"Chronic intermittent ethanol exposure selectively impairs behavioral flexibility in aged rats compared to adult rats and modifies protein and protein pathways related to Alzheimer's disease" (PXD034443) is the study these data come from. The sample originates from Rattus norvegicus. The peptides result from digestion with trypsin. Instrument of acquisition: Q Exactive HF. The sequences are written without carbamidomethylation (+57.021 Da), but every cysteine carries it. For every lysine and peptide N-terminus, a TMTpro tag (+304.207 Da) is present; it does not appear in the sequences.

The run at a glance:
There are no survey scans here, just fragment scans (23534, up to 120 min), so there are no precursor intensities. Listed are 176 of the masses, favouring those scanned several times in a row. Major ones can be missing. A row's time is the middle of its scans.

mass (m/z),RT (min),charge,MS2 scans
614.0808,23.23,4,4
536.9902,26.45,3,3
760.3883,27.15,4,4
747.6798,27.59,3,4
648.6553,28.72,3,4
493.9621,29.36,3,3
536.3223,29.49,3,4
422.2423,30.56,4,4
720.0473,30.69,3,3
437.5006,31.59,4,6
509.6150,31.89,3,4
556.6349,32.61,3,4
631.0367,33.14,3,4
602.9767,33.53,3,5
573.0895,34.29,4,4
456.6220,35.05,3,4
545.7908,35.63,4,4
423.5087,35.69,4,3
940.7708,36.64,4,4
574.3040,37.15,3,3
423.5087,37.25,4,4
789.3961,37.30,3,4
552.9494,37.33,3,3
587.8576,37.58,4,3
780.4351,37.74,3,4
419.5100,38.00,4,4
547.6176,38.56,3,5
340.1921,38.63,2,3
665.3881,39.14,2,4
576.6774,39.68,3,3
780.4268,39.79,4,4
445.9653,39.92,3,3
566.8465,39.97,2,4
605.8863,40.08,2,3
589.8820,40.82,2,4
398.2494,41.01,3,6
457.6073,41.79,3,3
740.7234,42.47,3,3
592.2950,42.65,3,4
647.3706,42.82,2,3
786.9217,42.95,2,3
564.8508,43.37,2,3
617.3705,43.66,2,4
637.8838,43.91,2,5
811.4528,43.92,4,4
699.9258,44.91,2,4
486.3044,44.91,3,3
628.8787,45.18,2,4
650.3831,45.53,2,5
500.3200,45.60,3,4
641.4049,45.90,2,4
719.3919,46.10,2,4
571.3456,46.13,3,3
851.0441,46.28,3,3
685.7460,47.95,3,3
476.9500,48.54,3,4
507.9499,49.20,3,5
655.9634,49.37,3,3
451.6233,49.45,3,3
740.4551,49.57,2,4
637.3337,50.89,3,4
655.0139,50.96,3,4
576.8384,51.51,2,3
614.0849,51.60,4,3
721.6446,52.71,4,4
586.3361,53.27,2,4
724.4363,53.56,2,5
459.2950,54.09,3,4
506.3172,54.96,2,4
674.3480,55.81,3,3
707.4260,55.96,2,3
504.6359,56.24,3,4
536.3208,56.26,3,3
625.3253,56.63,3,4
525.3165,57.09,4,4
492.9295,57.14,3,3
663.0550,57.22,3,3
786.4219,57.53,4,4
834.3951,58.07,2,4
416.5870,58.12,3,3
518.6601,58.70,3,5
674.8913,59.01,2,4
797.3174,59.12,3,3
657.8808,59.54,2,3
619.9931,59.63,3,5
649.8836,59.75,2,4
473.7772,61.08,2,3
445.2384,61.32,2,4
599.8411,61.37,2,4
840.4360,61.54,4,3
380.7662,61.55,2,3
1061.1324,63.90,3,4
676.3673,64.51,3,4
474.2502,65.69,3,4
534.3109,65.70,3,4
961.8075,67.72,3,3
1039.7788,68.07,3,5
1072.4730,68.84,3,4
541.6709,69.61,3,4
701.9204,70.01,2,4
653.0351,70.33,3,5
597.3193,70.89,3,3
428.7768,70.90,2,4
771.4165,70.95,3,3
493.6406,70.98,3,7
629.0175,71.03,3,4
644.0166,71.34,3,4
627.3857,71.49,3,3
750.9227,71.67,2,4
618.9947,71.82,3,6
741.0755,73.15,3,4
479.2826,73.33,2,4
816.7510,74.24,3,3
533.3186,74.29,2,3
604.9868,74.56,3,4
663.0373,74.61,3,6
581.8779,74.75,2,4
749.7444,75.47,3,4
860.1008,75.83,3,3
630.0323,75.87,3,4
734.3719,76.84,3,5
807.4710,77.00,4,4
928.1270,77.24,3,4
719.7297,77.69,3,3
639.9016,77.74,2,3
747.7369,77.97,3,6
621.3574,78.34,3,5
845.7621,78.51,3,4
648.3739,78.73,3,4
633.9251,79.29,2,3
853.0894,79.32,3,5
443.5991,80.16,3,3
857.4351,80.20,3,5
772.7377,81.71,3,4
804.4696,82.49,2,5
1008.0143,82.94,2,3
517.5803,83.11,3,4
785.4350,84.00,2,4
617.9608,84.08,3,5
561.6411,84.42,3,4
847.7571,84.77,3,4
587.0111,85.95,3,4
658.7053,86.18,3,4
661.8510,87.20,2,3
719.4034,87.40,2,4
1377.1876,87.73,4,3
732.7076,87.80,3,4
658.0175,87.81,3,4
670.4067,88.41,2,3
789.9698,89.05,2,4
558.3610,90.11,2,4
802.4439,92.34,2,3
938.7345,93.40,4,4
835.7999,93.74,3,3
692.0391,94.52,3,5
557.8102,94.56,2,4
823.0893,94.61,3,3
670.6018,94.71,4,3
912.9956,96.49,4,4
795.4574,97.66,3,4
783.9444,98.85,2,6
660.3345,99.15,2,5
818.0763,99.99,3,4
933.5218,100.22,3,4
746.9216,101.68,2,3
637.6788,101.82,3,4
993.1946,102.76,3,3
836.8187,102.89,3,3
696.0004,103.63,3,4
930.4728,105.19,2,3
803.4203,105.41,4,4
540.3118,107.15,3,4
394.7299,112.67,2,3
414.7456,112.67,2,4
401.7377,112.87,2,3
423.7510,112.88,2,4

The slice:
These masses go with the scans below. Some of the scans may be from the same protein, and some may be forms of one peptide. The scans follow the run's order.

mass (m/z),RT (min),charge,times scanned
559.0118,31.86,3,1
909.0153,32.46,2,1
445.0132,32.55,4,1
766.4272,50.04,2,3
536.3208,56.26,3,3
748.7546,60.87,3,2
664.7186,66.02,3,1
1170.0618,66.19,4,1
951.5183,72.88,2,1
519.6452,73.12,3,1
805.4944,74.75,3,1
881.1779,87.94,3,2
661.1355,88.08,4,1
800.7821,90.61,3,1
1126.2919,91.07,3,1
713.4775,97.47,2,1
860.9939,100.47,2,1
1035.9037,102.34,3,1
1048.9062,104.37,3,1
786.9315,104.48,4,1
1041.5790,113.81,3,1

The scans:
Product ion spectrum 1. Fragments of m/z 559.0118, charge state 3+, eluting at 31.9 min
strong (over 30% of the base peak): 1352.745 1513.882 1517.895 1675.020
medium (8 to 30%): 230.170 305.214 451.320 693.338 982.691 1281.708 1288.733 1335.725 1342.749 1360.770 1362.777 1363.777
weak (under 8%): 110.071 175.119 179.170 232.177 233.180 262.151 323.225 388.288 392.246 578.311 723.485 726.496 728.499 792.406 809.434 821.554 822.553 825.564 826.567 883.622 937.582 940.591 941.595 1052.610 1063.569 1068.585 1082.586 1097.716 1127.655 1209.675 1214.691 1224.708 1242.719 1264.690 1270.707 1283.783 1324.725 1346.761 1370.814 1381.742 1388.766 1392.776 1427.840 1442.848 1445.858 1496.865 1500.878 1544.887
Peak assignments: 451.320 [y1], 883.622 [y2], 982.691 [y3], 1097.716 [y4], 1283.783 [y6], 392.246 [b1], 578.311 [b3], 693.338 [b4], 792.406 [b5], 1224.708 [b6], 1675.020 [precursor], 305.214 [whole tag]
Potential peptides:
1. SADDVKK 0.90

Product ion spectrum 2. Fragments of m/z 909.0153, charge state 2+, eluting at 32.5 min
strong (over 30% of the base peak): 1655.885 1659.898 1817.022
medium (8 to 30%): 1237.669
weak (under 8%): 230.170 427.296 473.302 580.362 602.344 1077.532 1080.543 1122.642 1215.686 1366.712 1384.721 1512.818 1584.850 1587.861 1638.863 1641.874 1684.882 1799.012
Peak assignments: 580.362 [y2], 1237.669 [b5], 1366.712 [b6], 1817.022 [precursor]
Potential peptides:
1. YKAEDEK and a sodium ion in place of a proton (+21.982 Da), position not fixed by the fragments 0.40

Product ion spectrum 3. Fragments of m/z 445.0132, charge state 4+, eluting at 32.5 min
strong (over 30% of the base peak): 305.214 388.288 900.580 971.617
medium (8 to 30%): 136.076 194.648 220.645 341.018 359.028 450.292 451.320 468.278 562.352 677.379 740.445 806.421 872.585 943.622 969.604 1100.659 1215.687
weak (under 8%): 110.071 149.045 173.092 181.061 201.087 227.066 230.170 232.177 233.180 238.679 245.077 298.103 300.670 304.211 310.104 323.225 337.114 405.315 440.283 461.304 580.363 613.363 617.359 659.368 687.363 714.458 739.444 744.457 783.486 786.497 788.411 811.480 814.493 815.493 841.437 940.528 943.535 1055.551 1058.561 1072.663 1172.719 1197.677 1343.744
Peak assignments: 451.320 [y1], 580.363 [y2], 677.379 [y3], 806.421 [y4], 468.278 [b1], 900.580 [b2], 971.617 [b3], 1100.659 [b4], 1197.677 [b5], 562.352 [y2-H2O], 659.368 [y3-H2O], 788.411 [y4-H2O], 440.283 [a1], 872.585 [a2], 943.622 [a3], 1072.663 [a4], 173.092 [internal AE-CO], 201.087 [internal AE], 227.066 [internal ED[Dehydrated]], 298.103 [internal AED[Dehydrated]], 136.076 [Y immonium], 305.214 [whole tag]
Potential peptides:
1. YKAED[Dehydrated]EK 0.65
2. YKAEDE[Dehydrated]K 0.25

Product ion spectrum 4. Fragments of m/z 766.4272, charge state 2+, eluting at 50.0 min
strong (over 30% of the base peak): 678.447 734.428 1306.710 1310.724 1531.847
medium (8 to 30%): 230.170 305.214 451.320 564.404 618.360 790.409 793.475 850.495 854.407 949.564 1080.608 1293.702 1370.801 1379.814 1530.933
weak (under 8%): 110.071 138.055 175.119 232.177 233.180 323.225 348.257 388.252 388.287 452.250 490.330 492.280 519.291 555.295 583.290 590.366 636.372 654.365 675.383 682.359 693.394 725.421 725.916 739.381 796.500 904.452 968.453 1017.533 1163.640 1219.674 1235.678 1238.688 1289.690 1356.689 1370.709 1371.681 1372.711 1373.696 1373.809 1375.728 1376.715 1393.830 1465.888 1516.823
Peak assignments: 451.320 [y1], 564.404 [y2], 678.447 [y3], 854.407 [b4], 968.453 [b5], 790.409 [b4-CH4SO], 904.452 [b5-CH4SO], 1017.533 [b6-CH4SO], 734.428 [precursor-CH4SO^2+], 1531.847 [precursor], 305.214 [whole tag]
Potential peptides:
1. EIM[Oxidation]CNIK 0.20
2. M[Oxidation]ATSPCLK 0.05

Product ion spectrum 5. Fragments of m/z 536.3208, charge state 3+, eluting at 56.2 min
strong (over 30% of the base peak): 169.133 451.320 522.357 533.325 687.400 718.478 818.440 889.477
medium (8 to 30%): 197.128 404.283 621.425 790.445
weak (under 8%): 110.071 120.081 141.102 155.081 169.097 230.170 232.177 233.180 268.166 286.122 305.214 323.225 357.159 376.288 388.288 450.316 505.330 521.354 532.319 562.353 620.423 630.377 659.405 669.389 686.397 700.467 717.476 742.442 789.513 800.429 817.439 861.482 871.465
Peak assignments: 451.320 [y1], 522.357 [y2], 621.425 [y3], 718.478 [y4], 789.513 [y5], 404.283 [b1], 533.325 [b2], 630.377 [b3], 687.400 [b4], 818.440 [b5], 889.477 [b6], 700.467 [y4-H2O], 669.389 [b4-H2O], 800.429 [b5-H2O], 871.465 [b6-H2O], 376.288 [a1], 505.330 [a2], 659.405 [a4], 790.445 [a5], 861.482 [a6], 141.102 [internal AP-CO], 155.081 [internal PG], 169.097 [internal AP], 169.133 [internal PV-CO], 197.128 [internal PV], 268.166 [internal APV], 286.122 [internal PGM], 357.159 [internal PGMA], 305.214 [whole tag]
Potential peptides:
1. VEPGMAPVAK 0.99

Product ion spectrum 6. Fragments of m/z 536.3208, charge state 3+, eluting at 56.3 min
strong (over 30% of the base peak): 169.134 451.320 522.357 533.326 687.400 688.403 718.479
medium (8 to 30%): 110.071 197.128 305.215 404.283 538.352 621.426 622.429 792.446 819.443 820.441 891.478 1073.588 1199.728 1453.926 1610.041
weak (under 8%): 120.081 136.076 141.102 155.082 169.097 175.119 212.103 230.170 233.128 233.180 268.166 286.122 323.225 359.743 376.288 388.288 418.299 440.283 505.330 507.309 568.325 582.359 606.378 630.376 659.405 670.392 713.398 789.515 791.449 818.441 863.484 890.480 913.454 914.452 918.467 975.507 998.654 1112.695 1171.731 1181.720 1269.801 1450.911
Same precursor as scan 5 and at about the same time. The peaks in common include that scan's b3, b4, b5, y1, y2, y3, y4 and y5.
Peak assignments: 451.320 [y1], 522.357 [y2], 621.426 [y3], 718.479 [y4], 359.743 [y4^2+], 789.515 [y5], 404.283 [b1], 533.326 [b2], 630.376 [b3], 687.400 [b4], 818.441 [b5], 376.288 [a1], 505.330 [a2], 659.405 [a4], 141.102 [internal AP-CO], 155.082 [internal PG], 169.097 [internal AP], 169.134 [internal PV-CO], 197.128 [internal PV], 268.166 [internal APV], 286.122 [internal PGM], 305.215 [whole tag]
Potential peptides:
1. VEPGMAPVAK 0.99

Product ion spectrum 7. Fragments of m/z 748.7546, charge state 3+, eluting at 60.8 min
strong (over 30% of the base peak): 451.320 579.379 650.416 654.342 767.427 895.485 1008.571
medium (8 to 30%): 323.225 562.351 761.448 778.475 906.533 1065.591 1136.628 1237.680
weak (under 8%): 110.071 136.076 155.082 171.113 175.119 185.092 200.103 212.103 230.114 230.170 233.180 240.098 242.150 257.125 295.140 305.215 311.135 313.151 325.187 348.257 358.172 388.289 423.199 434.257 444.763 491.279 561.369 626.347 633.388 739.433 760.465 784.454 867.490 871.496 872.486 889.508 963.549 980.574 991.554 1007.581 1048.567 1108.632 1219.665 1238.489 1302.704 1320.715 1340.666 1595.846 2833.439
Peak assignments: 451.320 [y1], 579.379 [y2], 650.416 [y3], 778.475 [y4], 906.533 [y5], 1007.581 [y6], 1108.632 [y7], 434.257 [b1], 491.279 [b2], 654.342 [b3], 767.427 [b4], 895.485 [b5], 1008.571 [b6], 1065.591 [b7], 1136.628 [b8], 1237.680 [b9], 561.369 [y2-H2O], 562.351 [y2-NH3], 633.388 [y3-NH3], 760.465 [y4-H2O], 761.448 [y4-NH3], 889.508 [y5-NH3], 1048.567 [b7-NH3], 1219.665 [b9-H2O], 1320.715 [b10-H2O], 626.347 [a3], 739.433 [a4], 867.490 [a5], 980.574 [a6], 171.113 [internal IG], 200.103 [internal QA], 212.103 [internal TQ-H2O], 230.114 [internal TQ], 242.150 [internal LQ], 257.125 [internal QQ], 358.172 [internal TQQ], 136.076 [Y immonium], 305.215 [whole tag]
Potential peptides:
1. EGYLQIGATTQQAQK 0.99

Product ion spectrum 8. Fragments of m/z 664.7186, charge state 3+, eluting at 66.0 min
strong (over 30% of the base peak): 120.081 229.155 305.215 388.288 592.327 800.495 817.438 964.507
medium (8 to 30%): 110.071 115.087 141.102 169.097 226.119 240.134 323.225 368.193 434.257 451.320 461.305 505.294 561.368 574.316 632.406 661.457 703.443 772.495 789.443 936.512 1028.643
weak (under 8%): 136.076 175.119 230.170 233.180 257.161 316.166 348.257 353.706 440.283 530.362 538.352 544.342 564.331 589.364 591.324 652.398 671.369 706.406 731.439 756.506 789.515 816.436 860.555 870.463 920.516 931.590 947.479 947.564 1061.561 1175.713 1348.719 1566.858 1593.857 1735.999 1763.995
Peak assignments: 229.155 [y2], 661.457 [y3], 789.515 [y4], 860.555 [y5], 931.590 [y6], 1028.643 [y7], 1175.713 [y8], 434.257 [b1], 505.294 [b2], 592.327 [b3], 817.438 [b5], 964.507 [b6], 1061.561 [b7], 1763.995 [b11], 772.495 [y4-NH3], 574.316 [b3-H2O], 671.369 [b4-H2O], 947.479 [b6-NH3], 564.331 [a3], 789.443 [a5], 936.512 [a6], 1735.999 [a11], 141.102 [internal PA-CO], 169.097 [internal PA], 226.119 [internal PQ], 240.134 [internal PAA], 316.166 [internal FPA], 368.193 [internal PAAQ], 530.362 [internal KP], 561.368 [internal QK], 632.406 [internal AQK], 703.443 [internal AAQK], 800.495 [internal PAAQK], 120.081 [F immonium], 305.215 [whole tag]
Potential peptides:
1. EASPQFPAAQKPL 0.99

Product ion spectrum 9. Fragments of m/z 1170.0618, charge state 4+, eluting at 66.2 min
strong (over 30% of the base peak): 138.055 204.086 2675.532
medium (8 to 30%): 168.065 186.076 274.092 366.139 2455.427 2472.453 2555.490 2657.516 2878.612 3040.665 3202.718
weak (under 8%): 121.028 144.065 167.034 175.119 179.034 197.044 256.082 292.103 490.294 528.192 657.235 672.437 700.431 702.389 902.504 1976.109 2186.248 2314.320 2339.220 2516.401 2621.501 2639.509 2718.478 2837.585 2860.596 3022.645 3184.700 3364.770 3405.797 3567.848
Peak assignments: 175.119 [y1], 702.389 [y6], 902.504 [y8], 490.294 [b2], 700.431 [b4], 672.437 [a4], 138.055 [oxonium HexNAc fragment], 144.065 [oxonium HexNAc fragment], 168.065 [oxonium HexNAc-2H2O], 186.076 [oxonium HexNAc-H2O], 204.086 [oxonium HexNAc], 274.092 [oxonium NeuAc-H2O], 292.103 [oxonium NeuAc], 366.139 [oxonium HexHexNAc], 528.192 [oxonium Hex2HexNAc], 657.235 [oxonium HexHexNAcNeuAc], 2472.453 [Y0], 2675.532 [Y1], 2878.612 [Y2], 3040.665 [Y3], 3202.718 [Y4], 3364.770 [Y5]
Potential peptides:
1. GQPIPNKN[Glycan:HexNAc4Hex5NeuAc2]LTVQVNSVR 0.90

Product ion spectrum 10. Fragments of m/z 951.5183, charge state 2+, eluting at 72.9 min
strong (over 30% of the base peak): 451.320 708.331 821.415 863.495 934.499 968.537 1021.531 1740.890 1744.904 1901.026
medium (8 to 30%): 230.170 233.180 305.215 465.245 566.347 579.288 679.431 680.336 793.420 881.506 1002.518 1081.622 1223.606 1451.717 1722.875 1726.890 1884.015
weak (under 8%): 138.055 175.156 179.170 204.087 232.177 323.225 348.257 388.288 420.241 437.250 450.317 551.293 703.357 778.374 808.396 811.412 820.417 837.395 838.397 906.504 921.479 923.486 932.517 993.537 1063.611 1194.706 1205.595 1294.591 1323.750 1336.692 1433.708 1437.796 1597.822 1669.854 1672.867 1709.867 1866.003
Peak assignments: 451.320 [y1], 566.347 [y2], 679.431 [y3], 881.506 [y4], 968.537 [y5], 1081.622 [y6], 1194.706 [y7], 1323.750 [y8], 1437.796 [y9], 465.245 [b1], 579.288 [b2], 708.331 [b3], 821.415 [b4], 934.499 [b5], 1021.531 [b6], 1223.606 [b7], 1336.692 [b8], 1451.717 [b9], 863.495 [y4-H2O], 1063.611 [y6-H2O], 1205.595 [b7-H2O], 1433.708 [b9-H2O], 437.250 [a1], 551.293 [a2], 680.336 [a3], 793.420 [a4], 906.504 [a5], 993.537 [a6], 305.215 [whole tag]
Potential peptides:
1. CNEIISW[Oxidation]LDK 0.90

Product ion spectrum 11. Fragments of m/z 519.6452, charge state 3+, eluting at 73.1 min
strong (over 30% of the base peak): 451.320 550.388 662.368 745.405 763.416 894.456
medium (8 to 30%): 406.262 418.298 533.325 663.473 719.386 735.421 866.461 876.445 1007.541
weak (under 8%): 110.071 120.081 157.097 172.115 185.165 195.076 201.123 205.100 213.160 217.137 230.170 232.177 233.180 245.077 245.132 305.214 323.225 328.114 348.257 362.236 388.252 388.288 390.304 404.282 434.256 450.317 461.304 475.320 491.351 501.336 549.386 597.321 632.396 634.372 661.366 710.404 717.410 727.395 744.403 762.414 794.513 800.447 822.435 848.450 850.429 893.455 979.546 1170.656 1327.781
Peak assignments: 451.320 [y1], 550.388 [y2], 663.473 [y3], 794.513 [y4], 418.298 [b1], 533.325 [b2], 662.368 [b3], 763.416 [b4], 894.456 [b5], 1007.541 [b6], 745.405 [b4-H2O], 876.445 [b5-H2O], 390.304 [a1], 634.372 [a3], 735.421 [a4], 866.461 [a5], 979.546 [a6], 185.165 [internal LV-CO], 213.160 [internal LV], 217.137 [internal ML-CO], 245.077 [internal DE], 245.132 [internal ML], 305.214 [whole tag]
Potential peptides:
1. LDETMLVK 0.99

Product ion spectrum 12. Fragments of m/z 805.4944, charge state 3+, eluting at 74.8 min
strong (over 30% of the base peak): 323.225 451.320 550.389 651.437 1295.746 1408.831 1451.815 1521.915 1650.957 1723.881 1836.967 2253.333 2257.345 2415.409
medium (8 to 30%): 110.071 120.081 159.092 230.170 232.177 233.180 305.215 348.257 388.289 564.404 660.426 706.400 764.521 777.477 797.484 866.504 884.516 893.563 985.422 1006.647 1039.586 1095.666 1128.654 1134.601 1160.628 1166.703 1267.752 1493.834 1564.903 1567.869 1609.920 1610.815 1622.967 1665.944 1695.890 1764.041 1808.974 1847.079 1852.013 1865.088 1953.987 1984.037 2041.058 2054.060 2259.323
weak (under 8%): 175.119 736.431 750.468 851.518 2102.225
Peak assignments: 451.320 [y1], 550.389 [y2], 651.437 [y3], 764.521 [y4], 893.563 [y5], 1006.647 [y6], 1095.666 [b4], 1166.703 [b5], 1295.746 [b6], 1408.831 [b7], 1521.915 [b8], 1650.957 [b9], 1764.041 [b10], 1865.088 [b11], 1847.079 [b11-H2O], 1267.752 [a6], 1622.967 [a9], 305.215 [whole tag]
Potential peptides:
1. QKTEAELLELTVK 0.99

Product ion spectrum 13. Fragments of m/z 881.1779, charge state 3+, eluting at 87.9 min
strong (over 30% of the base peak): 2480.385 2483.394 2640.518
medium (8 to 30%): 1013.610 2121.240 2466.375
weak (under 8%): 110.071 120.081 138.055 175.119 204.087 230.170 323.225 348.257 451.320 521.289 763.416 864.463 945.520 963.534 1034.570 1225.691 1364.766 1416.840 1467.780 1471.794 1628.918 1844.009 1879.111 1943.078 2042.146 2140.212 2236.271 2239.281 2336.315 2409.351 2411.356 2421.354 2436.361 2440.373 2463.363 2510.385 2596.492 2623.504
Peak assignments: 175.119 [y1], 1013.610 [y10], 1225.691 [y12], 1879.111 [y18], 2121.240 [y20], 2236.271 [y21], 521.289 [b2], 763.416 [b4], 864.463 [b5], 963.534 [b6], 1034.570 [b7], 1416.840 [b10], 1628.918 [b12], 1844.009 [b15], 1943.078 [b16], 2042.146 [b17], 1364.766 [y13-NH3], 945.520 [b6-H2O]
Potential peptides:
1. TDLETVALIRPDGSAVVVVLNR 0.99

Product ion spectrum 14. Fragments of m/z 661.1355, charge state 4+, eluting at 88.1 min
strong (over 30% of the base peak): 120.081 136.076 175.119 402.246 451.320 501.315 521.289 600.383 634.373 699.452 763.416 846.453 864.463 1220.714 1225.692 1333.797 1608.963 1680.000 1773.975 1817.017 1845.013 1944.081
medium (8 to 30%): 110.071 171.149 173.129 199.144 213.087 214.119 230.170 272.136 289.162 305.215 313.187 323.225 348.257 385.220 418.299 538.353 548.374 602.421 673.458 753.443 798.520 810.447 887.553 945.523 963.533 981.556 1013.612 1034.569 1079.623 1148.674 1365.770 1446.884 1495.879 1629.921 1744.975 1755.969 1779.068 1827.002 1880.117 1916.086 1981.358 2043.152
Same neutral mass as scan 13, in a different charge state and at about the same time. The peaks in common include that scan's b2, b4, b5, b6, b7, y1, y10 and y12.
Peak assignments: 175.119 [y1], 289.162 [y2], 402.246 [y3], 501.315 [y4], 600.383 [y5], 699.452 [y6], 798.520 [y7], 1013.612 [y10], 1225.692 [y12], 521.289 [b2], 634.373 [b3], 763.416 [b4], 864.463 [b5], 963.533 [b6], 1034.569 [b7], 272.136 [y2-NH3], 385.220 [y3-NH3], 846.453 [b5-H2O], 945.523 [b6-H2O], 1495.879 [b11-H2O], 171.149 [internal VV-CO], 199.144 [internal VV], 213.087 [internal PD], 305.215 [whole tag]
Potential peptides:
1. TDLETVALIRPDGSAVVVVLNR 0.99

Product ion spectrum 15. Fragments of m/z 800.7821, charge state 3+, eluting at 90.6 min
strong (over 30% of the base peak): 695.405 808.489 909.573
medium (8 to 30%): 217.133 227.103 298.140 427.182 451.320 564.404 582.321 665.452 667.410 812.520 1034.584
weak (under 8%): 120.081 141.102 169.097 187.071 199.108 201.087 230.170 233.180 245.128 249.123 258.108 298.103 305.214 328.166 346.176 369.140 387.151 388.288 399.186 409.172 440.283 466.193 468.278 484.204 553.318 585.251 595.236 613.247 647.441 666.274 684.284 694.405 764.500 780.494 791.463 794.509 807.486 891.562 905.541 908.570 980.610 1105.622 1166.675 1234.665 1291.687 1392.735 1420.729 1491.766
Peak assignments: 451.320 [y1], 564.404 [y2], 665.452 [y3], 812.520 [y4], 909.573 [y5], 980.610 [y6], 1166.675 [y8], 468.278 [b1], 582.321 [b2], 695.405 [b3], 808.489 [b4], 905.541 [b5], 1034.584 [b6], 1105.622 [b7], 1234.665 [b8], 1291.687 [b9], 1420.729 [b10], 1491.766 [b11], 647.441 [y3-H2O], 794.509 [y4-H2O], 891.562 [y5-H2O], 791.463 [b4-NH3], 440.283 [a1], 667.410 [a3], 780.494 [a4], 1392.735 [a10], 141.102 [internal AP-CO], 169.097 [internal AP], 187.071 [internal EG], 199.108 [internal PE-CO], 201.087 [internal EA], 217.133 [internal PF-CO], 227.103 [internal PE], 245.128 [internal PF], 249.123 [internal FT], 258.108 [internal AEG], 298.140 [internal PEA], 328.166 [internal PFT-H2O], 346.176 [internal PFT], 387.151 [internal EAEG], 427.182 [internal PEAE], 484.204 [internal PEAEG], 613.247 [internal PEAEGE], 120.081 [F immonium], 305.214 [whole tag]
Potential peptides:
1. YNILPEAEGEAPFTLK 0.99

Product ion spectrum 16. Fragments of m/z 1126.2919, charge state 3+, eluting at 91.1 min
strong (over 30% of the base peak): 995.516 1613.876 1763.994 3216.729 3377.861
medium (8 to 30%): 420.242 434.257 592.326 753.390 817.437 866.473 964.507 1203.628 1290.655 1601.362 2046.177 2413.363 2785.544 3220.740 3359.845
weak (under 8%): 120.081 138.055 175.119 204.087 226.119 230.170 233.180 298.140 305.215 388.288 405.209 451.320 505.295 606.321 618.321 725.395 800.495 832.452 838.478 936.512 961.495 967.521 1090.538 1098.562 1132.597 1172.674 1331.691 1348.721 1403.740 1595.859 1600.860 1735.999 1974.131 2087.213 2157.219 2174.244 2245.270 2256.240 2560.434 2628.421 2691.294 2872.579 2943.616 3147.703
Relative to scan 8, this peptide measures about 1384.72 Da heavier. The peaks in common include that scan's b1, b2, b3, b5, b6 and b11. Moved by the same mass: that scan's y2 to 1613.876 (y14 here), y3 to 2046.177 (y15 here), y5 to 2245.270 (y17 here), y7 to 2413.363 (y19 here), y8 to 2560.434 (y20 here).
Peak assignments: 175.119 [y1], 405.209 [y3], 618.321 [y5], 832.452 [y7], 961.495 [y8], 1090.538 [y9], 1290.655 [y11], 1403.740 [y12], 1613.876 [y14], 2046.177 [y15], 2245.270 [y17], 2413.363 [y19], 2560.434 [y20], 2785.544 [y22], 2872.579 [y23], 2943.616 [y24], 434.257 [b1], 505.295 [b2], 592.326 [b3], 817.437 [b5], 964.507 [b6], 1132.597 [b8], 1203.628 [b9], 1331.691 [b10], 1763.994 [b11], 1974.131 [b13], 2087.213 [b14], 2174.244 [b15], 1595.859 [y14-H2O], 2157.219 [b15-NH3], 936.512 [a6], 1735.999 [a11], 226.119 [internal PQ], 800.495 [internal PAAQK], 120.081 [F immonium], 305.215 [whole tag]
Potential peptides:
1. EASPQFPAAQKPLLSLEETLNVTER 0.99

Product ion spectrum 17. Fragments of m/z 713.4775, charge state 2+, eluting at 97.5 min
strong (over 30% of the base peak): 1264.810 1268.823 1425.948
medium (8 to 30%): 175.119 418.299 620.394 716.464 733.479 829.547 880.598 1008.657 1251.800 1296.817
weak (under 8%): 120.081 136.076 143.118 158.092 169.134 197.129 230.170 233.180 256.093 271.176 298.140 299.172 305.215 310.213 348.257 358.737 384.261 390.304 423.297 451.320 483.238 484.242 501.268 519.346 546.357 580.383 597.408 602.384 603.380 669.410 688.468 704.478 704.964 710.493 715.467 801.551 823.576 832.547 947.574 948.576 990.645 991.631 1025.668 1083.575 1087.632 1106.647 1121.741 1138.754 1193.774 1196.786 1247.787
Peak assignments: 175.119 [y1], 597.408 [y5], 710.493 [y6], 823.576 [y7], 880.598 [y8], 1008.657 [y9], 418.299 [b1], 546.357 [b2], 603.380 [b3], 716.464 [b4], 829.547 [b5], 1025.668 [b7], 1138.754 [b8], 158.092 [y1-NH3], 271.176 [y2-NH3], 384.261 [y3-NH3], 580.383 [y5-NH3], 991.631 [y9-NH3], 390.304 [a1], 688.468 [a4], 801.551 [a5], 704.478 [precursor-H2O^2+], 704.964 [precursor-NH3^2+], 1425.948 [precursor], 299.172 [internal QGL], 310.213 [internal IPV], 423.297 [internal LIPV], 305.215 [whole tag]
Potential peptides:
1. IQGLIPVLLR 0.99

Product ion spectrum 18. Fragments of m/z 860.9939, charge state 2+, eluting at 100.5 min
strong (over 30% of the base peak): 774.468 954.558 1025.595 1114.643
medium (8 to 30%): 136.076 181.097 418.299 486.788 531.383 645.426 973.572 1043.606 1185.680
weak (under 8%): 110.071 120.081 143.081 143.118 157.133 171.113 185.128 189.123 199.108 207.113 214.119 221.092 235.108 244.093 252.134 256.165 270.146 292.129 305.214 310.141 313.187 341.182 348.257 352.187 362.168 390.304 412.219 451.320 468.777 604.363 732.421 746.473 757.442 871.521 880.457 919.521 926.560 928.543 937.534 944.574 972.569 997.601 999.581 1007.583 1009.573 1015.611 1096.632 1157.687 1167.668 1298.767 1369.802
Peak assignments: 189.123 [y2], 352.187 [y3], 418.299 [b1], 531.383 [b2], 645.426 [b3], 774.468 [b4], 871.521 [b5], 972.569 [b6], 1043.606 [b7], 1114.643 [b8], 1185.680 [b9], 1298.767 [b10], 1369.802 [b11], 171.113 [y2-H2O], 757.442 [b4-NH3], 954.558 [b6-H2O], 1025.595 [b7-H2O], 1096.632 [b8-H2O], 1167.668 [b9-H2O], 390.304 [a1], 746.473 [a4], 944.574 [a6], 1015.611 [a7], 1157.687 [a9], 143.081 [internal AA], 157.133 [internal AI-CO], 181.097 [internal PT-H2O], 185.128 [internal AI], 199.108 [internal PT], 207.113 [internal AY-CO], 214.119 [internal AAA], 221.092 [internal YG], 235.108 [internal AY], 244.093 [internal NE], 252.134 [internal PTA-H2O], 256.165 [internal AAI], 270.146 [internal PTA], 292.129 [internal AYG], 341.182 [internal PTAA], 412.219 [internal PTAAA], 136.076 [Y immonium], 305.214 [whole tag]
Potential peptides:
1. IINEPTAAAIAYGL 0.99

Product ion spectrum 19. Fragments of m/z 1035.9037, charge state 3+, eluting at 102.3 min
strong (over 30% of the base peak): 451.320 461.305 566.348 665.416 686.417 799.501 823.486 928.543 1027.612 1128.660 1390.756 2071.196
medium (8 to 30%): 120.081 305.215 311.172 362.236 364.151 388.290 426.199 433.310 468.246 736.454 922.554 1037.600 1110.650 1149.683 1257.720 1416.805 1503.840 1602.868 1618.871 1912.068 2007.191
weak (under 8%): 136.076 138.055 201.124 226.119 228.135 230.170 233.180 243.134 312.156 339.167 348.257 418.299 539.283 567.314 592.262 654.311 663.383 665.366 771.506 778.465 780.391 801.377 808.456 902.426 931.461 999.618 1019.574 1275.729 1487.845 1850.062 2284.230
Peak assignments: 451.320 [y1], 566.348 [y2], 665.416 [y3], 736.454 [y4], 823.486 [y5], 922.554 [y6], 1149.683 [y8], 1416.805 [y11], 1487.845 [y12], 1602.868 [y13], 362.236 [b1], 461.305 [b2], 686.417 [b4], 799.501 [b5], 928.543 [b6], 1027.612 [b7], 1128.660 [b8], 1275.729 [b9], 1390.756 [b10], 1503.840 [b11], 1618.871 [b12], 1019.574 [y7-NH3], 1110.650 [b8-H2O], 1257.720 [b9-H2O], 433.310 [a2], 771.506 [a5], 999.618 [a7], 201.124 [internal VT], 226.119 [internal PQ], 228.135 [internal LN], 243.134 [internal IE], 339.167 [internal AN[Ammonia-loss]GI], 364.151 [internal TFD], 468.246 [internal PQIE], 567.314 [internal PQIEV], 120.081 [F immonium], 305.215 [whole tag]
Potential peptides:
1. GVPQIEVTFDIDAN[Ammonia-loss]GILNVSAVDK 0.70

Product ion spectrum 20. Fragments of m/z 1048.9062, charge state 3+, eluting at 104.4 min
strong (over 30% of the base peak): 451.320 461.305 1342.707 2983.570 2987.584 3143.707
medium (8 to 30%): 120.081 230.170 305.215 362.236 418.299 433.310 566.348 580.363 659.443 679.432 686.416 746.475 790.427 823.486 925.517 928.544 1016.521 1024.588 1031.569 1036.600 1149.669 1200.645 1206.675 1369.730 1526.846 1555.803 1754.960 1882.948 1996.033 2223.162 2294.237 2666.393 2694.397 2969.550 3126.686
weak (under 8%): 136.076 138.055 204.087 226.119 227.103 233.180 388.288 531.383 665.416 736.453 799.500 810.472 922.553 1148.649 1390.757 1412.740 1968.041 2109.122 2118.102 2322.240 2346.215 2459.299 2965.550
Peak assignments: 451.320 [y1], 566.348 [y2], 665.416 [y3], 736.453 [y4], 823.486 [y5], 922.553 [y6], 1036.600 [y7], 1754.960 [y14], 2118.102 [y17], 2346.215 [y19], 2459.299 [y20], 1342.707 [y22^2+], 362.236 [b1], 461.305 [b2], 686.416 [b4], 799.500 [b5], 928.544 [b6], 1390.757 [b10], 1882.948 [b15], 1996.033 [b16], 2109.122 [b17], 2223.162 [b18], 2322.240 [b19], 2694.397 [b23], 2666.393 [y22-H2O], 433.310 [a2], 1968.041 [a16], 2294.237 [a19], 120.081 [F immonium], 305.215 [whole tag]
Potential peptides:
1. GVPQIEVTFDIDANGILNVSAVDK plus a sodium ion in place of a proton (+21.982 Da), site not determined 0.90

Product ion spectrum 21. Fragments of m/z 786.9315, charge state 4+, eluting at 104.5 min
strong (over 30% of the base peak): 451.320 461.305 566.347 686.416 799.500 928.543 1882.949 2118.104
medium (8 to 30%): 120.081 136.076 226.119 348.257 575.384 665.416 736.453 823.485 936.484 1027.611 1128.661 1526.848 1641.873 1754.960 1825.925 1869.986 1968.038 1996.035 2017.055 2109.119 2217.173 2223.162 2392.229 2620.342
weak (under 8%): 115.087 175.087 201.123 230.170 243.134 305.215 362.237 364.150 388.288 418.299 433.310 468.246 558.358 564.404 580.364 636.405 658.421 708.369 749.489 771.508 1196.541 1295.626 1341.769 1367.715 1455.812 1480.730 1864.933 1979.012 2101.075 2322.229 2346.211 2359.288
Same neutral mass and time as scan 20, whose b19, y2, y3, y4, y5, y14, y17 and y19 recur. So it is probably the same peptide, though this scan can't settle it alone.
Peak assignments: nothing assigned
Potential peptides: none found

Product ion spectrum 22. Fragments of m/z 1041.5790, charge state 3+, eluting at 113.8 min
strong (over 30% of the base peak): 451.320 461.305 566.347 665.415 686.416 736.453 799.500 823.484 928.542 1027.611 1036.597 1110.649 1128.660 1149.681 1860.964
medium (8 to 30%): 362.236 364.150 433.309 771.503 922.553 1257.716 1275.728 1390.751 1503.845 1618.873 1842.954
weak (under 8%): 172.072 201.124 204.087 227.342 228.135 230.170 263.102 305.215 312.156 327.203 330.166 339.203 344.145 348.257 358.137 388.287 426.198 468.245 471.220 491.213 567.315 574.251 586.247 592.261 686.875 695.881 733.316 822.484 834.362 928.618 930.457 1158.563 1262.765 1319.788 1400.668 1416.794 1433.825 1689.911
Relative to scan 20, this peptide measures about 21.98 Da lighter. Recurring here: that scan's b10, y1, y2, y3, y4, y5, y6 and y7. Moved by the same mass: scan 20's b15 to 1860.964.
Peak assignments: 451.320 [y1], 566.347 [y2], 665.415 [y3], 736.453 [y4], 823.484 [y5], 922.553 [y6], 1036.597 [y7], 1149.681 [y8], 1262.765 [y9], 1319.788 [y10], 1433.825 [y11], 362.236 [b1], 461.305 [b2], 686.416 [b4], 799.500 [b5], 928.542 [b6], 1027.611 [b7], 1128.660 [b8], 1275.728 [b9], 1390.751 [b10], 1503.845 [b11], 1618.873 [b12], 1689.911 [b13], 1860.964 [b15], 1416.794 [y11-NH3], 1110.649 [b8-H2O], 1257.716 [b9-H2O], 1842.954 [b15-H2O], 433.309 [a2], 771.503 [a5], 172.072 [internal NG], 201.124 [internal VT], 228.135 [internal LN], 263.102 [internal FD], 312.156 [internal EVT-H2O], 327.203 [internal LNV], 330.166 [internal EVT], 339.203 [internal PQI], 344.145 [internal DID], 358.137 [internal DANG], 364.150 [internal TFD], 468.245 [internal PQIE], 491.213 [internal FDID], 567.315 [internal PQIEV], 305.215 [whole tag]
Potential peptides:
1. GVPQIEVTFDIDANGILNVSAVDK 0.99

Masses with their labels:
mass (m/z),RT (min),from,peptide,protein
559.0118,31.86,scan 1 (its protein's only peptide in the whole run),SADDVKK,Pvalb (rests on one peptide)
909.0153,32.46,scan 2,"YKAEDEK plus a sodium ion in place of a proton (+21.982 Da), site not determined (only a guess)","Hspa8, if the peptide is right"
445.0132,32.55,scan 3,YKAED[Dehydrated]EK (site uncertain),Hspa8
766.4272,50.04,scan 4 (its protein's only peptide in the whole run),EIM[Oxidation]CNIK (only a guess),"RCG23146 (A6KGA3), if the peptide is right (rests on one peptide)"
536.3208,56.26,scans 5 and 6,VEPGMAPVAK,A1m
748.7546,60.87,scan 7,EGYLQIGATTQQAQK,Ces1c (or a close relative)
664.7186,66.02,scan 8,EASPQFPAAQKPL,Ttyh1
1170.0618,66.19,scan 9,GQPIPNKN[Glycan:HexNAc4Hex5NeuAc2]LTVQVNSVR,A1m
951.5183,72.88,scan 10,CNEIISW[Oxidation]LDK,Hspa8
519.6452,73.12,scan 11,LDETMLVK,Nf1
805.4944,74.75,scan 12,QKTEAELLELTVK,Ces1c
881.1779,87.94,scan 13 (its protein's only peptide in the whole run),TDLETVALIRPDGSAVVVVLNR,Gba1 (rests on one peptide)
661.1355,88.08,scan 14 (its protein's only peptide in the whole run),TDLETVALIRPDGSAVVVVLNR,Gba1 (rests on one peptide)
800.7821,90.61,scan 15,YNILPEAEGEAPFTLK,A1m
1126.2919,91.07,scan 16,EASPQFPAAQKPLLSLEETLNVTER,Ttyh1
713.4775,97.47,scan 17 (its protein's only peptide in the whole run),IQGLIPVLLR,Coq8b (rests on one peptide)
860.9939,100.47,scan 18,IINEPTAAAIAYGL,Hspa8 (or a close relative)
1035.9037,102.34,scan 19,GVPQIEVTFDIDAN[Ammonia-loss]GILNVSAVDK (uncertain),"Hspa8, if the peptide is right"
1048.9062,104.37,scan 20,"GVPQIEVTFDIDANGILNVSAVDK, carrying a sodium ion in place of a proton (+21.982 Da) at an undetermined site",Hspa8
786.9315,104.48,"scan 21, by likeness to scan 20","GVPQIEVTFDIDANGILNVSAVDK and a sodium ion in place of a proton (+21.982 Da), position not fixed by the fragments",Hspa8
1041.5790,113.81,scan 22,GVPQIEVTFDIDANGILNVSAVDK,Hspa8

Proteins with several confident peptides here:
- Scans 3, 10, 18, 20 and 22: 4 peptides of Heat shock cognate 71 kDa protein (Hspa8, P63018). These scans cover residues 172-185, 470-493, 525-531 and 574-583 of its 646 residues. 1 of the peptides could also come from a close relative. Scans 2 and 19 may belong here too.
- Scans 5, 6, 9 and 15: 3 peptides of Alpha-1-macroglobulin (A1m, Q63041). These scans cover residues 375-391, 529-538 and 1353-1368 of its 1500 residues.
- Scans 7 and 12: 2 peptides of Carboxylesterase 1C (Ces1c, P10959). These scans cover residues 287-299 and 509-523 of its 549 residues. 1 of the peptides could also come from a close relative.
- Scans 8 and 16: 2 peptides of Protein tweety homolog 1 (Ttyh1, P0C5X8). These scans cover residues 335-359 of its 450 residues.